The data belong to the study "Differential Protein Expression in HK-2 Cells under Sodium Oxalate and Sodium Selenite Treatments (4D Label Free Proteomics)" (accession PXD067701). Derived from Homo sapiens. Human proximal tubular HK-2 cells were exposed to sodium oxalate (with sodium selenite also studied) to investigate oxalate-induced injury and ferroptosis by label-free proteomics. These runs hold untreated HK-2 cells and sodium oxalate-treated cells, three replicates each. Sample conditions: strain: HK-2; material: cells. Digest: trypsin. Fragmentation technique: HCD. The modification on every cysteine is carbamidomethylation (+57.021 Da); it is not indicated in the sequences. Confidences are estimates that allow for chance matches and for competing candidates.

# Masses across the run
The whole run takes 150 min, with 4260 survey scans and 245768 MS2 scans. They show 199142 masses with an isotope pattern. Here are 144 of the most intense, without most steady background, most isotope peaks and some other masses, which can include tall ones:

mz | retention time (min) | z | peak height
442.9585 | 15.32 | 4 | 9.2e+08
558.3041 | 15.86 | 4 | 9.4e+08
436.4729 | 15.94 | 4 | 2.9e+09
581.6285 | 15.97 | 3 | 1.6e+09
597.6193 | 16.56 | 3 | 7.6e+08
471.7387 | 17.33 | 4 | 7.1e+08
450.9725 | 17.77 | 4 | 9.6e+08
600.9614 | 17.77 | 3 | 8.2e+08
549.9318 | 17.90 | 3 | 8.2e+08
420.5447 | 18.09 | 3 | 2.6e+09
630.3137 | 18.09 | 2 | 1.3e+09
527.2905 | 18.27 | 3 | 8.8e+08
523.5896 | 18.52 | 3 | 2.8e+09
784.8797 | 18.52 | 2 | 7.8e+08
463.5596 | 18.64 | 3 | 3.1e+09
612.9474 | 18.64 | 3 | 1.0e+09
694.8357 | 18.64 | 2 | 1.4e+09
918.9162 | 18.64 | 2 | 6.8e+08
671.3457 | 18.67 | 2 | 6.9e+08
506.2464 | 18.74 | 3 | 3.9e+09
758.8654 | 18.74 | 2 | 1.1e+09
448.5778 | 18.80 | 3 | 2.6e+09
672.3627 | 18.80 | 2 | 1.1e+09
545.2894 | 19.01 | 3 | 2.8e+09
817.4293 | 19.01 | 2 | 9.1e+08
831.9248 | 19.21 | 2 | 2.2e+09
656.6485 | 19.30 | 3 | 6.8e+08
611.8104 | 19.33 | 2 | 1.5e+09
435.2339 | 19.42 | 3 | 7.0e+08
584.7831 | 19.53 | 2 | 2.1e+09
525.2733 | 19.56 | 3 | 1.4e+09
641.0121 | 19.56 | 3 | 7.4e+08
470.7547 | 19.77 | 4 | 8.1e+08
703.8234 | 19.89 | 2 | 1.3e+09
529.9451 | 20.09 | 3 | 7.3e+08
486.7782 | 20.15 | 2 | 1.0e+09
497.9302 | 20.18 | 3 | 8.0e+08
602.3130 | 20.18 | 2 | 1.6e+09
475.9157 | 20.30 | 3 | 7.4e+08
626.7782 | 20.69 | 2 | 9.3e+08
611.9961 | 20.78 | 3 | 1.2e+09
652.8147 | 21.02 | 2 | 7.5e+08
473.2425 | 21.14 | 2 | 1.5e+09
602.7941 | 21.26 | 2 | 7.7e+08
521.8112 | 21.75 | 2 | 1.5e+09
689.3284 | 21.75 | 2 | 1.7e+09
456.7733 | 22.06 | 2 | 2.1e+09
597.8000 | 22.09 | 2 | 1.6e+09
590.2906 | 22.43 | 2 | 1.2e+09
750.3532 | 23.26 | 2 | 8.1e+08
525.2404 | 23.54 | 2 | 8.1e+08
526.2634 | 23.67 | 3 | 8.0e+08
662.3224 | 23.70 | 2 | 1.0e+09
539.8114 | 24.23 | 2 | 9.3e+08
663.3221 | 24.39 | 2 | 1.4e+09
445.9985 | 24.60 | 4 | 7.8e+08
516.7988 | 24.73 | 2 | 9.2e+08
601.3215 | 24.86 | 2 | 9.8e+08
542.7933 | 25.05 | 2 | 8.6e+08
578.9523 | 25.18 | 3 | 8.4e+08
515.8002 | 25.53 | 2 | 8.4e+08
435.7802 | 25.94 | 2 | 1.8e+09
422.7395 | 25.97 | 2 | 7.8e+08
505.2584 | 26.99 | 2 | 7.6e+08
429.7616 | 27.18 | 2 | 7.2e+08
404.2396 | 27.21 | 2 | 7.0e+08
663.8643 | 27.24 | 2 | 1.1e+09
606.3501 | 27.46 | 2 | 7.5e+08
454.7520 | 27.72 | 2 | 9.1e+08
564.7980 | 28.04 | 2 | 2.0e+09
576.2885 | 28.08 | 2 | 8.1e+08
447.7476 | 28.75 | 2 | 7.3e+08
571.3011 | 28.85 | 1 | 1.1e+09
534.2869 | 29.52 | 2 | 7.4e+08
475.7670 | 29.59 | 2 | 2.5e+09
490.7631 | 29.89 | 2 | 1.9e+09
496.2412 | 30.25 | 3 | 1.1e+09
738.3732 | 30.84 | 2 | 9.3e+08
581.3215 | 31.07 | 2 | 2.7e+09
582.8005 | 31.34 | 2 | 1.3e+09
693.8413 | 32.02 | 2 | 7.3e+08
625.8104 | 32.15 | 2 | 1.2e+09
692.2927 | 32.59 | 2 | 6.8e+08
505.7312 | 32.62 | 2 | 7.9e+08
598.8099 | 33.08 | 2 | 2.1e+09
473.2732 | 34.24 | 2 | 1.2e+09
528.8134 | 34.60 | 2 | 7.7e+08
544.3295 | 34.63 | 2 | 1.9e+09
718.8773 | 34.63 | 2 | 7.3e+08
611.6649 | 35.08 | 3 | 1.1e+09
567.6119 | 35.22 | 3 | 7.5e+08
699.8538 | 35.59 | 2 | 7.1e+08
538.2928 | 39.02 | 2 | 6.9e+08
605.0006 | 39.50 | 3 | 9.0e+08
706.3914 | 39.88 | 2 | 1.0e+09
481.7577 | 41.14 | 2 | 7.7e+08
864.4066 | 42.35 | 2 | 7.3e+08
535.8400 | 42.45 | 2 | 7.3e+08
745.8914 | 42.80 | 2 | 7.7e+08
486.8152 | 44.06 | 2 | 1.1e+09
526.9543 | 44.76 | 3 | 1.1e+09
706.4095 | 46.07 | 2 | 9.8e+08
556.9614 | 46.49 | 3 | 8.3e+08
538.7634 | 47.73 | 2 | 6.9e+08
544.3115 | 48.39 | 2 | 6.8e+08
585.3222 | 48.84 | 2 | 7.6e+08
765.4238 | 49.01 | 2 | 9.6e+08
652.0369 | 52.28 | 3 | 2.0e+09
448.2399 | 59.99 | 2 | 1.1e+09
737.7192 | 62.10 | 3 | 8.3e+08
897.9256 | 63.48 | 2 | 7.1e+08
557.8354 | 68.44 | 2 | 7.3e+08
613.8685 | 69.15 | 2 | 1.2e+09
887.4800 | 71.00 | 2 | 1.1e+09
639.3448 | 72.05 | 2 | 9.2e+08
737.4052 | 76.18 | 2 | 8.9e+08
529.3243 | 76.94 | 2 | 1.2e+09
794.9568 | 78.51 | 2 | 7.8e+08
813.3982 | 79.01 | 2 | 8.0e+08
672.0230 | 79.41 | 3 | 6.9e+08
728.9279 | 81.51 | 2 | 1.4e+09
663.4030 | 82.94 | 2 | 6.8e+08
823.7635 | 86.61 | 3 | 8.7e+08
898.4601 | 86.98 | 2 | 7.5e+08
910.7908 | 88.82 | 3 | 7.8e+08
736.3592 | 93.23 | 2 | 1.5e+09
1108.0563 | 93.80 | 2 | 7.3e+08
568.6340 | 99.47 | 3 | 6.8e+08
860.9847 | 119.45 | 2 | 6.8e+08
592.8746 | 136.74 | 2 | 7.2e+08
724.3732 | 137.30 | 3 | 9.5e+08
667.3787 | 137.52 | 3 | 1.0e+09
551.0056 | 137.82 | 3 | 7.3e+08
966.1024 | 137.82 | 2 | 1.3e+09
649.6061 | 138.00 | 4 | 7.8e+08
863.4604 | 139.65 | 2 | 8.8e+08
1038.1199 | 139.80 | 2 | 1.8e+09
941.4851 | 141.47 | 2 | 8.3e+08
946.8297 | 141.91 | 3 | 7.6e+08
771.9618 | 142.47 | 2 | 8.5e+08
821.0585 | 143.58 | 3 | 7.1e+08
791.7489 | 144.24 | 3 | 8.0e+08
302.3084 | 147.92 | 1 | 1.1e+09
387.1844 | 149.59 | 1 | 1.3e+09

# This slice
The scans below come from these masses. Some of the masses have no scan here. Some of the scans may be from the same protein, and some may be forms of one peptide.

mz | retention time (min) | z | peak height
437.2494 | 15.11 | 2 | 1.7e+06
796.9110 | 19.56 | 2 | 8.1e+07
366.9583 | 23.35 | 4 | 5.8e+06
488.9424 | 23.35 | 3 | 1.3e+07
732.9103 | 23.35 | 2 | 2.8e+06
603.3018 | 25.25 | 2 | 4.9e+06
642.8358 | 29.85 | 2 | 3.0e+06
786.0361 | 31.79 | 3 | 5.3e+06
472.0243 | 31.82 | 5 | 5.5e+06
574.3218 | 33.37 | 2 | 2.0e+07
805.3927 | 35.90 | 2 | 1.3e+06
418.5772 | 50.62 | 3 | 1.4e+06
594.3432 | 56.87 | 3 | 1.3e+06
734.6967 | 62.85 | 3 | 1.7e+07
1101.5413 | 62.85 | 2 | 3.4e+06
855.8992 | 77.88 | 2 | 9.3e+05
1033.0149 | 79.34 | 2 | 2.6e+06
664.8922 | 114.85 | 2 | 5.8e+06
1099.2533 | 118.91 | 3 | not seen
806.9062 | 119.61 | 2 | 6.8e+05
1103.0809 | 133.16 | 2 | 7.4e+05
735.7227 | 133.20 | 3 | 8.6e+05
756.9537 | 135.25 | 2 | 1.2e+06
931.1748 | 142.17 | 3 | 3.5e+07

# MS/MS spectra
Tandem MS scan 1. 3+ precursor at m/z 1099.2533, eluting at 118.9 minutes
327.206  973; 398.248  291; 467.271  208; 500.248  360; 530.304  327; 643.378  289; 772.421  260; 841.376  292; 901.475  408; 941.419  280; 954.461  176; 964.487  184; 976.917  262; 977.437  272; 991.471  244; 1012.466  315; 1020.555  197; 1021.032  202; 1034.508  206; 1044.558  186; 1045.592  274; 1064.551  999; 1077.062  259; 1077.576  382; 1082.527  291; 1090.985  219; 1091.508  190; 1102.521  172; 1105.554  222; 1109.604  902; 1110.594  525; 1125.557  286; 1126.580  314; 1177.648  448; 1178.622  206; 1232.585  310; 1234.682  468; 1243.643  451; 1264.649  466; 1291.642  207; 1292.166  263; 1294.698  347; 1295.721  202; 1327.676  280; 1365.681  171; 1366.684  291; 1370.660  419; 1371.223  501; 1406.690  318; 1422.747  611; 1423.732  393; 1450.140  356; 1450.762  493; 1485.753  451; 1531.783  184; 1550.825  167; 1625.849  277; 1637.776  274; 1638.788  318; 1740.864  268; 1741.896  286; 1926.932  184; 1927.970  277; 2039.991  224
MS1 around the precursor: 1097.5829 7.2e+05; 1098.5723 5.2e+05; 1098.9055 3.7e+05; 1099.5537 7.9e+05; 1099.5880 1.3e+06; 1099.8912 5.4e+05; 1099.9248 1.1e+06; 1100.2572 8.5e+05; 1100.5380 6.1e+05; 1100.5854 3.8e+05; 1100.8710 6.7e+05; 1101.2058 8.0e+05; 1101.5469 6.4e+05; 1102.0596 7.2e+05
Best hit: NVLASASADNTVILWDMSLGKPAASLAVHTDK (fairly confident, 90%)
Fragment assignments:
ion	m/z
b3	327.206
y4	500.248
y20(2+)	1077.062
y11	1109.604
b12-H2O	1125.557
y21(2+)	1126.580
y24(2+)	1291.642
y13	1294.698
y16	1625.849
y17	1740.864
y18	1926.932

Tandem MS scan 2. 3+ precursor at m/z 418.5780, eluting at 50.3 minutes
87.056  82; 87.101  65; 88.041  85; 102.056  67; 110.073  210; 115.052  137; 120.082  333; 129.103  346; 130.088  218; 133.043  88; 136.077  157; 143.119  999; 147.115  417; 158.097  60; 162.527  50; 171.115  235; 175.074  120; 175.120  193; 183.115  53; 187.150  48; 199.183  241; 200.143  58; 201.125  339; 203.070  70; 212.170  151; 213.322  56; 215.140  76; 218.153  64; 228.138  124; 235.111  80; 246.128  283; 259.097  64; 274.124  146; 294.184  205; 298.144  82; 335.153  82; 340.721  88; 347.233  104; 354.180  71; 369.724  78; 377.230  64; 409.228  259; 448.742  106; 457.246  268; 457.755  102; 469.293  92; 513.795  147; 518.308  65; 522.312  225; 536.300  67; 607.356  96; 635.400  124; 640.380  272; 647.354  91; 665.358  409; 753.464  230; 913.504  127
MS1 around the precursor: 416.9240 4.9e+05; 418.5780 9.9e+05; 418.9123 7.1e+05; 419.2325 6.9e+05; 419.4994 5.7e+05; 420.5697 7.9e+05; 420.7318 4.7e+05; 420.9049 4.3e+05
Best hit: GGLICLGHVSLK (confident, 99%)
Fragment assignments:
ion	m/z
a2	87.056
imm(H)	110.073
b2	115.052
y1-H2O	129.103
y1-NH3	130.088
imm(C(cam))	133.043
y1	147.115
a3	200.143
y4-NH3(2+)	215.140
b3	228.138
y3	347.233
y7(2+)	377.230
y8-NH3(2+)	448.742
y8(2+)	457.246
y9(2+)	513.795
y6	640.380
y7	753.464
y8	913.504

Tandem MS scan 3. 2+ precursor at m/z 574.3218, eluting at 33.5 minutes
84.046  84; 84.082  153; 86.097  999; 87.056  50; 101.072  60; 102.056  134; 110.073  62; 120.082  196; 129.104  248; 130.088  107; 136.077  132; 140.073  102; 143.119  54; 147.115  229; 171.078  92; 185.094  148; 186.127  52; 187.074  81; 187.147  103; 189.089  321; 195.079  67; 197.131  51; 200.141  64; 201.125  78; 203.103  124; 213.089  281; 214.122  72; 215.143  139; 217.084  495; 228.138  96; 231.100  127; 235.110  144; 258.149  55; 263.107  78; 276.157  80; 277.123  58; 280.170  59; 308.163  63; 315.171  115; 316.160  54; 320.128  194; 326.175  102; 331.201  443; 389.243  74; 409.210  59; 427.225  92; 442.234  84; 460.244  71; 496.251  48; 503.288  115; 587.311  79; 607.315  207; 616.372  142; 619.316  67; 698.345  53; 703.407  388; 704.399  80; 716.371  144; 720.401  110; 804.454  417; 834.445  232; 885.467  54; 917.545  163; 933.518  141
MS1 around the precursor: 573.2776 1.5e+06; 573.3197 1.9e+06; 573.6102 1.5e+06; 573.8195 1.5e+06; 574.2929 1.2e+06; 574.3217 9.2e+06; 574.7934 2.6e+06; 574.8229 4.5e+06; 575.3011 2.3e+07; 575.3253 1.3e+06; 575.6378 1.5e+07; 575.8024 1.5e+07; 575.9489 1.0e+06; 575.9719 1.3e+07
Best hit: ETLTSLNLEK (confident, 99%)
Fragment assignments:
ion	m/z
imm(E-H2O)	84.046
imm(K-NH3)	84.082
imm(L/I)	86.097
imm(N)	87.056
a1	102.056
y1-H2O	129.104
y1-NH3	130.088
y1	147.115
a2	203.103
b2-H2O	213.089
b2	231.100
y2-H2O	258.149
y2	276.157
int. SLN	315.171
b3-H2O	326.175
y3	389.243
b4-H2O	427.225
y4	503.288
y5	616.372
y6	703.407
y7	804.454
y8	917.545

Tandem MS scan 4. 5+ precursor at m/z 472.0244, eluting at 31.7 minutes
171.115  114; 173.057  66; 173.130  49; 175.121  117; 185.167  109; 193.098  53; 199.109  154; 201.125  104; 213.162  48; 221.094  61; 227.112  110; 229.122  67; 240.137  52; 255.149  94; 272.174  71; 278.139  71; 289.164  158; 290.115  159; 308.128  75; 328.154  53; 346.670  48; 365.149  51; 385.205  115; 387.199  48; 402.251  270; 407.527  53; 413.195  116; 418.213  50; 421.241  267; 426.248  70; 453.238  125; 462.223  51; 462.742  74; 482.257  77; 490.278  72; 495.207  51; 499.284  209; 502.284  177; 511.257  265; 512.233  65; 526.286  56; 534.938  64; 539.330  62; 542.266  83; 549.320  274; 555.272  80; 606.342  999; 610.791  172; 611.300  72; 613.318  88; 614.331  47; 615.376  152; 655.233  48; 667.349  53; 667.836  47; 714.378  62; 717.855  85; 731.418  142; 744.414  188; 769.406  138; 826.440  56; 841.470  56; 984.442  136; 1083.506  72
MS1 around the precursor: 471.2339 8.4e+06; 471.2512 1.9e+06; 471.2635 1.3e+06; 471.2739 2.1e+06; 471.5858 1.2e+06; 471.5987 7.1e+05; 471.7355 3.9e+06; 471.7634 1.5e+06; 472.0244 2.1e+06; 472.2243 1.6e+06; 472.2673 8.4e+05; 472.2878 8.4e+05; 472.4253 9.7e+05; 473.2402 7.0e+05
Best hit: FTMDCVAPTIHVYEHHENR (confident, 99%)
Fragment assignments:
ion	m/z
y1	175.121
y4(2+)	278.139
y2	289.164
y5(2+)	346.670
y9(3+)	407.527
y3	418.213
b4	495.207
y12(3+)	511.257
y13(3+)	534.938
y8(2+)	542.266
y4	555.272
y9(2+)	610.791
b5	655.233
y11(2+)	717.855
y7	984.442
y8	1083.506

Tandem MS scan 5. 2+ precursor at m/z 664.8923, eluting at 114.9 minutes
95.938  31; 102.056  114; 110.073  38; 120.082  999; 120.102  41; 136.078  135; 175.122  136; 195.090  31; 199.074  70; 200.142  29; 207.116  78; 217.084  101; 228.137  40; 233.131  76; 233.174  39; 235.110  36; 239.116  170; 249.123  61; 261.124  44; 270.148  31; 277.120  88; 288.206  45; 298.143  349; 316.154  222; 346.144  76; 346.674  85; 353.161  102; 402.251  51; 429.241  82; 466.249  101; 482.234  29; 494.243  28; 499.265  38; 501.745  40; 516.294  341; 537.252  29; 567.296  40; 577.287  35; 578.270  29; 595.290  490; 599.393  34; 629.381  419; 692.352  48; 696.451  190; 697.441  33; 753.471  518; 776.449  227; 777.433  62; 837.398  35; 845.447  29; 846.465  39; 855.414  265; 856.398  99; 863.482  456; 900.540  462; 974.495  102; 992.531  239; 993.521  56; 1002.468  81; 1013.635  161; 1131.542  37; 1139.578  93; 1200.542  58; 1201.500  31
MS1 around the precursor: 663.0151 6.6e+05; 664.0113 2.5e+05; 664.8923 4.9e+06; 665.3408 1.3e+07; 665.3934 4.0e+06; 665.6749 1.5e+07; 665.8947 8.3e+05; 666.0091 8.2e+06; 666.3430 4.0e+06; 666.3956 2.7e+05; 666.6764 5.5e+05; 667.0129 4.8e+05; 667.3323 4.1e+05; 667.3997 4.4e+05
Best hit: DTVLFGPPLLTR (confident, 98%)
Fragment assignments:
ion	m/z
imm(F)	120.082
y1	175.122
b2-H2O	199.074
b2	217.084
b3-H2O	298.143
b3	316.154
b4	429.241
y5	599.393
y6	696.451
y7	753.471
y8	900.540
y9	1013.635

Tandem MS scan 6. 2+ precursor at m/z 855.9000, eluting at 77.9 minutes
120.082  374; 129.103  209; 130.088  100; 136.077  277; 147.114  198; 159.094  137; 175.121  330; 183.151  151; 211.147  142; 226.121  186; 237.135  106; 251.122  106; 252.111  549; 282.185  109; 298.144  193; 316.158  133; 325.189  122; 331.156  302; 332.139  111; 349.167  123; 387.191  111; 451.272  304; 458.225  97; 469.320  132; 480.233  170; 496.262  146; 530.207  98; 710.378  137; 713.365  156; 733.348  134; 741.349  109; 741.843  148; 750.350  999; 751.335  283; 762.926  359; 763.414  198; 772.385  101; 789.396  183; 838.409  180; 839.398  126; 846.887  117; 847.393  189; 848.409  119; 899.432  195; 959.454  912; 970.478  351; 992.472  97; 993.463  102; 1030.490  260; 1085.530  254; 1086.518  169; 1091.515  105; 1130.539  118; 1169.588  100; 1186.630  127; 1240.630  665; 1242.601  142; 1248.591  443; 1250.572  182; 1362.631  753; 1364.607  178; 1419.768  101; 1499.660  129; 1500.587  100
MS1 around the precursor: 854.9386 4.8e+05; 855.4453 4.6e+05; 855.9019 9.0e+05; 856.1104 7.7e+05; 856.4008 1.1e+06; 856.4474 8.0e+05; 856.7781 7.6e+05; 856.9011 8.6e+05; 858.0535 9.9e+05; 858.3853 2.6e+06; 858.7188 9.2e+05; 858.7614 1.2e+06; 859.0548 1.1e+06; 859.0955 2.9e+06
Best hit: NPHNYDAWFDYLR (confident, 99%)
Fragment assignments:
ion	m/z
imm(F)	120.082
imm(Y)	136.077
imm(W)	159.094
y1	175.121
b3-H2O	331.156
b3-NH3	332.139
b3	349.167
y3	451.272
int. HNYD	530.207
y5	713.365
y11-H2O(2+)	741.349
y11-NH3(2+)	741.843
y11(2+)	750.350
parent-H2O(2+)	846.887
parent-NH3(2+)	847.393
y6	899.432
y7	970.478
y8	1085.530
y9	1248.591
y10	1362.631
y11	1499.660

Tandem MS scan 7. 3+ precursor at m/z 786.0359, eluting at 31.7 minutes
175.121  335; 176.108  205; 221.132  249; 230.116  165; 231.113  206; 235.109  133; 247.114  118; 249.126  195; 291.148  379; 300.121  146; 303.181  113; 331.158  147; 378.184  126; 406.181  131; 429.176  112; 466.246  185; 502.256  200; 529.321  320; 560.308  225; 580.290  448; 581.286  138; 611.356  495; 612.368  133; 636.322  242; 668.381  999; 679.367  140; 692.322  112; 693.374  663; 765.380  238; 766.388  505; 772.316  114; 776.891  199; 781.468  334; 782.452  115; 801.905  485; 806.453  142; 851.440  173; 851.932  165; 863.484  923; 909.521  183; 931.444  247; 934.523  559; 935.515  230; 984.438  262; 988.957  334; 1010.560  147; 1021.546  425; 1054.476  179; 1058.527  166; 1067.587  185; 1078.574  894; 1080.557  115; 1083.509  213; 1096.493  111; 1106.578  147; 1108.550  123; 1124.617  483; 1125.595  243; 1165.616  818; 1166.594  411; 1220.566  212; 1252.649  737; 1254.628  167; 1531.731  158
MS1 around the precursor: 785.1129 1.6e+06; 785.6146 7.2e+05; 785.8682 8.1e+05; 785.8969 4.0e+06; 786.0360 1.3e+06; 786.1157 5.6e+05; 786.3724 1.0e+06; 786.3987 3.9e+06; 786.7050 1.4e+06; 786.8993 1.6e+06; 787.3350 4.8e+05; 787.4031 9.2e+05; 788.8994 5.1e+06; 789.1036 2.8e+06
Same neutral mass as scan 4, in a different charge state and at about the same time. Recurring here: that scan's y1, y7 and y8.
Best hit: FTMDCVAPTIHVYEHHENR (confident, 99%)
Fragment assignments:
ion	m/z
y1	175.121
a2	221.132
b2-H2O	231.113
b2	249.126
y5	692.322
y12(2+)	766.388
y13(2+)	801.905
y14(2+)	851.440
y15(2+)	931.444
y7	984.438
y16(2+)	988.957
y17(2+)	1054.476
y8	1083.509
y18-NH3(2+)	1096.493
y9	1220.566
y12	1531.731

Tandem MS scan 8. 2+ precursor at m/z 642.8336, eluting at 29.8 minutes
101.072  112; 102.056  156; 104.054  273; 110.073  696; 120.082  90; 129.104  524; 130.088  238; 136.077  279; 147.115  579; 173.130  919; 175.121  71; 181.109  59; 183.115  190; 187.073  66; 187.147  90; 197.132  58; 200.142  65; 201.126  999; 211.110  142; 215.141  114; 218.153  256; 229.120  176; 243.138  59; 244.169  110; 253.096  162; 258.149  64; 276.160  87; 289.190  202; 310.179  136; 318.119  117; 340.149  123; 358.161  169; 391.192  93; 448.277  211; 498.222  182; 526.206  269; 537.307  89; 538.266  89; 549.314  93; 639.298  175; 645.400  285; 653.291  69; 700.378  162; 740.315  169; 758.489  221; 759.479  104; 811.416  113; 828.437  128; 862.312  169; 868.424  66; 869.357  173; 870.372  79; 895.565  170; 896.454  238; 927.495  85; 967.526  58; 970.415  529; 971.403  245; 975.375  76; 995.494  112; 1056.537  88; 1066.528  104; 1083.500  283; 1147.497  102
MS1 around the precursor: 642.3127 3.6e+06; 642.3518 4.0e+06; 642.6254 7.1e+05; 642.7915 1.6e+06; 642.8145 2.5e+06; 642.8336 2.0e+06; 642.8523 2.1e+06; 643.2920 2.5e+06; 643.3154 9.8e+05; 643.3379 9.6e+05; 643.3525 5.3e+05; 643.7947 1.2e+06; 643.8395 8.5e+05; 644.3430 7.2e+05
Best hit: EVEVQYYNIK (confident, 99%)
Fragment assignments:
ion	m/z
imm(Q)	101.072
a1	102.056
y1-H2O	129.104
y1-NH3	130.088
imm(Y)	136.077
y1	147.115
a2	201.126
b2-H2O	211.110
b2	229.120
b3-H2O	340.149
b3	358.161
y4	537.307
y5	700.378
y6-NH3	811.416
y6	828.437
y7	927.495
y8	1056.537

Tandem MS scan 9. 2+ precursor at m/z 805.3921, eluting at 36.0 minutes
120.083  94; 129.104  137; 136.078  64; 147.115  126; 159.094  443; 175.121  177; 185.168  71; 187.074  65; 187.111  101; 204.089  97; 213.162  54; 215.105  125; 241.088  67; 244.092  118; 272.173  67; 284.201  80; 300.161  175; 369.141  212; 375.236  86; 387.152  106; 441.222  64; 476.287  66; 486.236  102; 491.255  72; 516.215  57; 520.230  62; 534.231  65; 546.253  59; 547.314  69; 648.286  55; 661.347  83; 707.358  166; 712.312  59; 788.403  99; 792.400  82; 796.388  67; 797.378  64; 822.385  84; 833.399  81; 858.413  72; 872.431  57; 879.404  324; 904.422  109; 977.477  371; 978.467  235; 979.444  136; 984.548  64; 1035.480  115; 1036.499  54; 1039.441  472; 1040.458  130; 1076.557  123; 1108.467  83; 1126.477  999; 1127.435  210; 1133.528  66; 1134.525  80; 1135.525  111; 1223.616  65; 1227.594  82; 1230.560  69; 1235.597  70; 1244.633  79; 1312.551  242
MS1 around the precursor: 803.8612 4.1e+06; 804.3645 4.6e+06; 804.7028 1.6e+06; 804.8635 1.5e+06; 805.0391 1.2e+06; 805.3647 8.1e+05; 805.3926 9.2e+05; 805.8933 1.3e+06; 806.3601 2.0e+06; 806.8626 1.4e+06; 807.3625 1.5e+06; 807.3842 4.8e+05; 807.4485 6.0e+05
Best hit: EEQFVGQMGLTENK (confident, 99%)
Fragment assignments:
ion	m/z
imm(F)	120.083
y1-H2O	129.104
y1	147.115
b2-H2O	241.088
b3-H2O	369.141
b3	387.152
y4	491.255
b4-H2O	516.215
b4	534.231
y6	661.347
y7	792.400
parent-H2O(2+)	796.388
y9	977.477
y10	1076.557
y11	1223.616

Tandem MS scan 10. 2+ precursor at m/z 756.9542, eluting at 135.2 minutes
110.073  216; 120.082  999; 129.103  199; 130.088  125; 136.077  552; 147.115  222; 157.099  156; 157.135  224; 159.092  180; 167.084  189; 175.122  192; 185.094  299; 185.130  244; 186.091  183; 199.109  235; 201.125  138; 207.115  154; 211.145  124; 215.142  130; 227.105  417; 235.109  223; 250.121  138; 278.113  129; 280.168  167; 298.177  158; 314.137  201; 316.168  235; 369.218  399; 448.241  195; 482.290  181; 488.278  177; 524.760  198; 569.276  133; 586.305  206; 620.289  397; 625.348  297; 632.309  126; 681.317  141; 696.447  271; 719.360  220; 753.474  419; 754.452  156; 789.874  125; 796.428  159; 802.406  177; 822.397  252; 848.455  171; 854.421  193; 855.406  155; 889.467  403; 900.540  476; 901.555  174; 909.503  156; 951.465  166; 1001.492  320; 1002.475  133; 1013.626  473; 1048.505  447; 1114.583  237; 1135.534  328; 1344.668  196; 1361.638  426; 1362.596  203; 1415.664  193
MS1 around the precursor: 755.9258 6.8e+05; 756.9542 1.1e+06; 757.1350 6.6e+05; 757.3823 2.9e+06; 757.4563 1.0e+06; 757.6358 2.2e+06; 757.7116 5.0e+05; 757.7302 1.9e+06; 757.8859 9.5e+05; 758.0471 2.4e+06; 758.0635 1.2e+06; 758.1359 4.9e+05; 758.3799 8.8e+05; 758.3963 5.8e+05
Compared with scan 5, this peptide measures about 184.12 Da heavier. The peaks in common include scan 5's y1, y6, y7, y8 and y9.
Best hit: ALDTVLFGPPLLTR (fairly confident, 90%)
Fragment assignments:
ion	m/z
imm(F)	120.082
a2	157.135
y1	175.122
b2	185.130
y6	696.447
y7	753.474
y8	900.540
y9	1013.626
Another precursor seems to contribute: GPAFVNPLIPESPEEEELFR, 3+, precursor 757.39. Ions: b6 586.305, y8 1048.505, y9 1135.534, y11 1361.638

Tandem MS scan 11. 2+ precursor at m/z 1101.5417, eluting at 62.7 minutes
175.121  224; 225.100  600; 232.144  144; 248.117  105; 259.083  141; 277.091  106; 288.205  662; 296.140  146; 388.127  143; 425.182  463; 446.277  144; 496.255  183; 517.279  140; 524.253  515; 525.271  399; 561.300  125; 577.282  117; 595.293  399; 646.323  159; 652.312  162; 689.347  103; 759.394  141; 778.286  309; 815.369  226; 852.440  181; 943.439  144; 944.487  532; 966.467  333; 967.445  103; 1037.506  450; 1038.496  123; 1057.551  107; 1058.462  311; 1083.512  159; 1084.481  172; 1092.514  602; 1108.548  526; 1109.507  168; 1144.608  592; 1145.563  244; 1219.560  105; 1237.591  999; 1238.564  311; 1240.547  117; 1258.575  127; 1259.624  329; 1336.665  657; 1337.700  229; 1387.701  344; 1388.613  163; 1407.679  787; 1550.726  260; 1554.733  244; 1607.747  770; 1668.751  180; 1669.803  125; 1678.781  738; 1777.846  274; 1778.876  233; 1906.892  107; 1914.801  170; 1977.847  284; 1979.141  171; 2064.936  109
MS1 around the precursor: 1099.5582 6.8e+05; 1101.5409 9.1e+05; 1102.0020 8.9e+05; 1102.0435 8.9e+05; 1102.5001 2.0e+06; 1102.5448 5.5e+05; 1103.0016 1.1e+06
Best hit: HSAEVAGYQDSIGQLENDLR (confident, 99%)
Fragment assignments:
ion	m/z
y1	175.121
b2	225.100
y2	288.205
b3	296.140
b4	425.182
a5	496.255
y4	517.279
b5	524.253
b6-H2O	577.282
b6	595.293
y5	646.323
b7	652.312
y6	759.394
b8	815.369
b9	943.439
y8	944.487
y9	1057.551
b10	1058.462
parent-H2O(2+)	1092.514
y10	1144.608
b12-H2O	1240.547
b12	1258.575
y11	1259.624
y12	1387.701
y13	1550.726
y14	1607.747
b16-NH3	1668.751
y15	1678.781
y16	1777.846
y17	1906.892

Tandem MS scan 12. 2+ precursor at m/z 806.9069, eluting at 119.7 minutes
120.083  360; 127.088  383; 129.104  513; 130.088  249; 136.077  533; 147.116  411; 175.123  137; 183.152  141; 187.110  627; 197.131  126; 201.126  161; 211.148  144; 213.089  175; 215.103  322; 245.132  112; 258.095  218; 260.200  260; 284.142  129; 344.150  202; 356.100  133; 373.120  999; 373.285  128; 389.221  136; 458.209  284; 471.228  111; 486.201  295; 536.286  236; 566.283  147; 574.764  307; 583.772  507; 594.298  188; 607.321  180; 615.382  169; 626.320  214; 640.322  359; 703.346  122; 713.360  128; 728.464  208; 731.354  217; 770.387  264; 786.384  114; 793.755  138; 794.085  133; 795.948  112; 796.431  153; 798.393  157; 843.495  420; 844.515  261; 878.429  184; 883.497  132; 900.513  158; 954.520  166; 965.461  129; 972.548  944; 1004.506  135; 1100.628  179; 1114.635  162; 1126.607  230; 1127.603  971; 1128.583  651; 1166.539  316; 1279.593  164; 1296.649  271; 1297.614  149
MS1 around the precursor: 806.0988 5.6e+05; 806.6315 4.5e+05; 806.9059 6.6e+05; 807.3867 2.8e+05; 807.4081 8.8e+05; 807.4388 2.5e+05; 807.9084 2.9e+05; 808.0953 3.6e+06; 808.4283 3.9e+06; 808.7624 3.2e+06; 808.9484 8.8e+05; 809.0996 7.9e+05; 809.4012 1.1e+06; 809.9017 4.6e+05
Best hit: CPDLPFIYAFGGQK (confident, 99%)
Fragment assignments:
ion	m/z
imm(F)	120.083
y1-H2O	129.104
y1-NH3	130.088
imm(Y)	136.077
y1	147.116
b2	258.095
b3	373.120
y4	389.221
a4	458.209
b4	486.201
y5	536.286
y6	607.321
y7	770.387
parent-NH3(2+)	798.393
y10	1127.603

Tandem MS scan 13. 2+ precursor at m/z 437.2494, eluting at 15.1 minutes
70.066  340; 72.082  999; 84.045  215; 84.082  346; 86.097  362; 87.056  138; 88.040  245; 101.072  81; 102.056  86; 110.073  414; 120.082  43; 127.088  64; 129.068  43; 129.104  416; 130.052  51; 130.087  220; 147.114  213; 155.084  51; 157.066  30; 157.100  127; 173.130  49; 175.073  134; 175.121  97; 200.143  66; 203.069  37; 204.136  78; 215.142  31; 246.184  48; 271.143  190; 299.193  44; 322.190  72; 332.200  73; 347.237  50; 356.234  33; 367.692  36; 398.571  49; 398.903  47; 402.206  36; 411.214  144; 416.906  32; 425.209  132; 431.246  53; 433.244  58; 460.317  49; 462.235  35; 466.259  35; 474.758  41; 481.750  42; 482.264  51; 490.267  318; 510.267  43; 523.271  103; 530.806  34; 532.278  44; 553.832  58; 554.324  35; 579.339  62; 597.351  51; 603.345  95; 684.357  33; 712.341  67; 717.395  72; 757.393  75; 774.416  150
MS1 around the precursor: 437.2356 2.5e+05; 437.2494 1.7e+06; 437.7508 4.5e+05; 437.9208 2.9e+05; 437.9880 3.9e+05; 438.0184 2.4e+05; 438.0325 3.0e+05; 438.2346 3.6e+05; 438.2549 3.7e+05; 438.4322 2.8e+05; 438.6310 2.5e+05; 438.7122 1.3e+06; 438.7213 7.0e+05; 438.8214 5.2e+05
Best hit: VGNLGTGAGK (confident, 99%)
Fragment assignments:
ion	m/z
imm(V)	72.082
imm(K-NH3)	84.082
imm(L/I)	86.097
imm(N)	87.056
int. GA-CO	101.072
int. GA	129.068
a2	129.104
y1-NH3	130.087
y1	147.114
b2	157.100
y2	204.136
b3	271.143
y4	332.200
y5	433.244
y6	490.267
y7	603.345
y8	717.395
y9-NH3	757.393
y9	774.416

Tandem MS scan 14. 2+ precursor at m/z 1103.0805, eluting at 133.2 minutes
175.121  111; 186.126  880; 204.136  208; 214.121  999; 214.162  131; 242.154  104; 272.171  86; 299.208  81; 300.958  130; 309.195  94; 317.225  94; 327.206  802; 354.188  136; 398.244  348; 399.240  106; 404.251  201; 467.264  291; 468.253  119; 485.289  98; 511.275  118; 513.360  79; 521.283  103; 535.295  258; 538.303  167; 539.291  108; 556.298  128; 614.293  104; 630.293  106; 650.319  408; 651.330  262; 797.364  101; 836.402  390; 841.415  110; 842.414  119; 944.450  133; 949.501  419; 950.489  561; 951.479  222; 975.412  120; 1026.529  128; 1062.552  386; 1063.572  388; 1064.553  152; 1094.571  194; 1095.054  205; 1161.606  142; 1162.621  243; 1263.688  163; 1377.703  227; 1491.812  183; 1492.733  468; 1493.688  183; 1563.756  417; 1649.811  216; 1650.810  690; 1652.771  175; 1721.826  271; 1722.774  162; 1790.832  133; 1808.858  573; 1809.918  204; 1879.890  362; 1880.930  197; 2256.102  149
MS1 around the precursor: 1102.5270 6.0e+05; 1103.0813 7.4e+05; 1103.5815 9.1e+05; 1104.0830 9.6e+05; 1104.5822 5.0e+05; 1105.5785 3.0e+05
Best hit: NVLASASADNTVILWDMSLGK (confident, 99%)
Fragment assignments:
ion	m/z
a2	186.126
y2	204.136
b2	214.121
a3	299.208
b3-H2O	309.195
y3	317.225
b3	327.206
b4	398.244
y4	404.251
b5-H2O	467.264
b5-NH3	468.253
y5	535.295
b6-H2O	538.303
b6-NH3	539.291
b6	556.298
y6	650.319
y7	836.402
y8	949.501
y9	1062.552
parent-NH3(2+)	1094.571
y15	1649.811
y17-NH3	1790.832

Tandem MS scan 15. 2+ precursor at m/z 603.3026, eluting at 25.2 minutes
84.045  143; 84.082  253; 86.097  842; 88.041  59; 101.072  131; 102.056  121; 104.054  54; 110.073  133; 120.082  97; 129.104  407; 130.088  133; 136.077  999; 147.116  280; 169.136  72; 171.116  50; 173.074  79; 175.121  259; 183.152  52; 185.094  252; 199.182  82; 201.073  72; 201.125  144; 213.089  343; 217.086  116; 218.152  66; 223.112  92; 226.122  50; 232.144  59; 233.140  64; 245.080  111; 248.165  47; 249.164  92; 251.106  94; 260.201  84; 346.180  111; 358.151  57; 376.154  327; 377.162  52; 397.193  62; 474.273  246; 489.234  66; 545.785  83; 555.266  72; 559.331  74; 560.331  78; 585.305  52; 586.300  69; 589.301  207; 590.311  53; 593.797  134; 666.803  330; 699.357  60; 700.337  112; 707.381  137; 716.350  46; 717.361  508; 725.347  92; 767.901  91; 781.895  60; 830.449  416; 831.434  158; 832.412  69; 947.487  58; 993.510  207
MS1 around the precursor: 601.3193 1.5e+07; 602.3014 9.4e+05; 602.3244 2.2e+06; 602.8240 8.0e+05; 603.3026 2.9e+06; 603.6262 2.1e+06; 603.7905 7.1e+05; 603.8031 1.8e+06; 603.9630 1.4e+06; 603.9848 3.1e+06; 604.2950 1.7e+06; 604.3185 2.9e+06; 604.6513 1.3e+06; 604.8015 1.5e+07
Best hit: DPYLQDGIER (confident, 99%)
Fragment assignments:
ion	m/z
imm(E-H2O)	84.045
imm(L/I)	86.097
a1	88.041
imm(Q)	101.072
imm(E)	102.056
imm(Y)	136.077
int. GI	171.116
y1	175.121
a2	185.094
b2	213.089
b3	376.154
y4	474.273
b4	489.234
y9(2+)	545.785
y5	589.301
y6-NH3	700.337
y6	717.361
y7	830.449
y8	993.510

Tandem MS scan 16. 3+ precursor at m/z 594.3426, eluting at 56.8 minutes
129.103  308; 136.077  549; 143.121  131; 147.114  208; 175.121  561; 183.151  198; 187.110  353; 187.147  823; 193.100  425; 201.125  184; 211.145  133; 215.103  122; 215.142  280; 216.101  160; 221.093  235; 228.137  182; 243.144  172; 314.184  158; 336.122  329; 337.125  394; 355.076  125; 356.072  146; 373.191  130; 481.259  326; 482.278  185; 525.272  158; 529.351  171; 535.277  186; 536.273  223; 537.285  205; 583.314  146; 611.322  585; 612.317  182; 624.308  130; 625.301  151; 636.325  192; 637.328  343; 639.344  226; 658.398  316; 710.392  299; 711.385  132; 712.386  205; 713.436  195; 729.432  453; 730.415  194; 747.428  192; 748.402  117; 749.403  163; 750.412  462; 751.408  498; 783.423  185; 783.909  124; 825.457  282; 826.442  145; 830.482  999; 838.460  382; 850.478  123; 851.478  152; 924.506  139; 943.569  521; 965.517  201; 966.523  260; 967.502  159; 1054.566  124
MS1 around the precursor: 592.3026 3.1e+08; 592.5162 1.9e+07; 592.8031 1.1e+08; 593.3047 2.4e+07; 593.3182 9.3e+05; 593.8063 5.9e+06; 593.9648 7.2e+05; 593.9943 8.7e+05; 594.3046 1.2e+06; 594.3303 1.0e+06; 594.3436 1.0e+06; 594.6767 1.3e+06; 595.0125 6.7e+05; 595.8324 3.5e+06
Best hit: NKAPAEVQITAEQLLR (confident, 99%)
Fragment assignments:
ion	m/z
y1	175.121
b2	243.144
b3	314.184
b5	482.278
int. PAEVQ	525.272
y4	529.351
b6	611.322
y5	658.398
b7	710.392
y6	729.432
y7	830.482
y8	943.569

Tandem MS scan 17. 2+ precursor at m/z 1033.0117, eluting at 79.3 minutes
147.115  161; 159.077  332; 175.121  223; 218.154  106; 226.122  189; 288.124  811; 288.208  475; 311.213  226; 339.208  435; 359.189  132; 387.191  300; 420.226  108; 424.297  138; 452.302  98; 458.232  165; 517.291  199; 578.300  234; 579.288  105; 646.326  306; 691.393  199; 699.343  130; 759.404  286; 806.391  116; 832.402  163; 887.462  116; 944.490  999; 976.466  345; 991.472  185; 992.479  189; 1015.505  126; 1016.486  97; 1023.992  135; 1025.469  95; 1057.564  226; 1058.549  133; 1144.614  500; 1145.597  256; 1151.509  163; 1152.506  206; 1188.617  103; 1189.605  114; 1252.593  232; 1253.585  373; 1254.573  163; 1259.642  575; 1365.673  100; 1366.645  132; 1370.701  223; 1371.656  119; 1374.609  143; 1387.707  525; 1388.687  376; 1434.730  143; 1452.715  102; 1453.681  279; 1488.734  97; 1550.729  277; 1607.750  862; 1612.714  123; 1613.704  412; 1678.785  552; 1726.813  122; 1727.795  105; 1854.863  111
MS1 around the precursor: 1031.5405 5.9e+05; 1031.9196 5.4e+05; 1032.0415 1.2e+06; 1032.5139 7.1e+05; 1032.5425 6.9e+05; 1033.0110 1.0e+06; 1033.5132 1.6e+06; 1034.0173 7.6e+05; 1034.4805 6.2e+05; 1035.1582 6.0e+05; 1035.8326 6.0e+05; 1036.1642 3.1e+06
Compared with scan 11, this peptide measures about 137.06 Da lighter. The peaks in common include scan 11's y8, y9, y10, y11, y12, y13, y14 and y15. Moved by the same mass: that scan's b3 to 159.077 (b2 here), b4 to 288.124 (b3 here), b5 to 387.191 (b4 here), b6 to 458.232 (b5 here), b9 to 806.391 (b8 here).
Best hit: SAEVAGYQDSIGQLENDLR (confident, 99%)
Fragment assignments:
ion	m/z
b2	159.077
y1	175.121
b3	288.124
y2	288.208
b4	387.191
b5	458.232
y5	646.326
y6	759.404
b8	806.391
y7	887.462
y8	944.490
parent-H2O(2+)	1023.992
y9	1057.564
y10	1144.614
y11	1259.642
y12	1387.707
y13	1550.729
y14	1607.750
y15	1678.785

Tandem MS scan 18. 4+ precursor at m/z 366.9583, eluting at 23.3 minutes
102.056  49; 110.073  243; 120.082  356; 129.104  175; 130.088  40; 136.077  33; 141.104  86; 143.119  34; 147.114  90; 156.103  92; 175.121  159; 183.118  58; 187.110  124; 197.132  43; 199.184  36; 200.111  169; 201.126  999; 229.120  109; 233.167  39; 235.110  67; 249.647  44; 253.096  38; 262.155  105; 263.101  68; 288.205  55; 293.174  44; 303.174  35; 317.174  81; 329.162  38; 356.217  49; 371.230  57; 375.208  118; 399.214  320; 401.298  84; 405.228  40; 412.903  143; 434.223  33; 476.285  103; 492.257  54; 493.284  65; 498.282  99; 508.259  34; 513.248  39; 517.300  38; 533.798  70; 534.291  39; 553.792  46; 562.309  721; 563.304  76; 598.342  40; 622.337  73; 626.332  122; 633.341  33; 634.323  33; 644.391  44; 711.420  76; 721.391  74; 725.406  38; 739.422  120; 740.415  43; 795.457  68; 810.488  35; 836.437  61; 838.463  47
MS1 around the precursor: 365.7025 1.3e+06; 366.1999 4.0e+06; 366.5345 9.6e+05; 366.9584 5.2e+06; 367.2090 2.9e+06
Best hit: DILGDRPSLVHSR (confident, 99%)
Fragment assignments:
ion	m/z
imm(H)	110.073
y1	175.121
y3(2+)	200.111
a2	201.126
b2	229.120
y4(2+)	249.647
y2	262.155
int. GDR	329.162
y10(3+)	375.208
y3	399.214
y11(3+)	412.903
y8(2+)	476.285
y4	498.282
y10-NH3(2+)	553.792
y10(2+)	562.309
y7	795.457
b8-H2O	836.437

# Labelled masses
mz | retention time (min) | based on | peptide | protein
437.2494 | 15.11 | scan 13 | VGNLGTGAGK | SRSF7
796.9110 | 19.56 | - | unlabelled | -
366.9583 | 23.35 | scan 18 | DILGDRPSLVHSR | PWP1
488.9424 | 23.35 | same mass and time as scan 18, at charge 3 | DILGDRPSLVHSR | PWP1
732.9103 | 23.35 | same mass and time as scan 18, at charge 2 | DILGDRPSLVHSR | PWP1
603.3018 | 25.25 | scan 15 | DPYLQDGIER | CTBP2
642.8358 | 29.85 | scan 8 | EVEVQYYNIK | STIM1 (or a close relative)
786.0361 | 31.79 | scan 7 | FTMDCVAPTIHVYEHHENR | EMC8
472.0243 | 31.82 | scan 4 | FTMDCVAPTIHVYEHHENR | EMC8
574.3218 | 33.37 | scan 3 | ETLTSLNLEK | FAM162A
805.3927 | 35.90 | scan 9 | EEQFVGQMGLTENK | PDZD8
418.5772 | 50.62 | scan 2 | GGLICLGHVSLK | PDZD8
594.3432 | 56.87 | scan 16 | NKAPAEVQITAEQLLR | CRNKL1
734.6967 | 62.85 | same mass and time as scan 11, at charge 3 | HSAEVAGYQDSIGQLENDLR | INA
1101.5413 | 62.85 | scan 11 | HSAEVAGYQDSIGQLENDLR | INA
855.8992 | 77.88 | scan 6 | NPHNYDAWFDYLR | CRNKL1
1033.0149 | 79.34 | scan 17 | SAEVAGYQDSIGQLENDLR | INA
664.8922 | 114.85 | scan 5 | DTVLFGPPLLTR | STIM1
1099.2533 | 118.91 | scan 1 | NVLASASADNTVILWDMSLGKPAASLAVHTDK | PWP1
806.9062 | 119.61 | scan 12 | CPDLPFIYAFGGQK | PWP1
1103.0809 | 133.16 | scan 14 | NVLASASADNTVILWDMSLGK | PWP1
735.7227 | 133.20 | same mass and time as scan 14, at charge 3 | NVLASASADNTVILWDMSLGK | PWP1
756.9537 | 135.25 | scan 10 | ALDTVLFGPPLLTR | STIM1
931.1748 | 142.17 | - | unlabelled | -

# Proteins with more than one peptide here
- Scans 1, 12, 14 and 18: 4 peptides of Periodic tryptophan protein 1 homolog (PWP1, Q13610). These scans cover residues 270-301, 414-426 and 439-452 of its 501 residues.
- Scans 2 and 9: 2 peptides of PDZ domain-containing protein 8 (PDZD8, Q8NEN9). These scans cover residues 724-735 and 827-840 of its 1154 residues.
- Scans 5, 8 and 10: 3 peptides of Stromal interaction molecule 1 (STIM1, Q13586). These scans cover residues 194-207 and 356-365 of its 685 residues. 1 of the peptides could also come from a close relative.
- Scans 6 and 16: 2 peptides of Crooked neck-like protein 1 (CRNKL1, Q9BZJ0). These scans cover residues 181-196 and 487-499 of its 848 residues.
- Scans 11 and 17: 2 peptides of Alpha-internexin (INA, Q16352). These scans cover residues 347-366 of its 499 residues.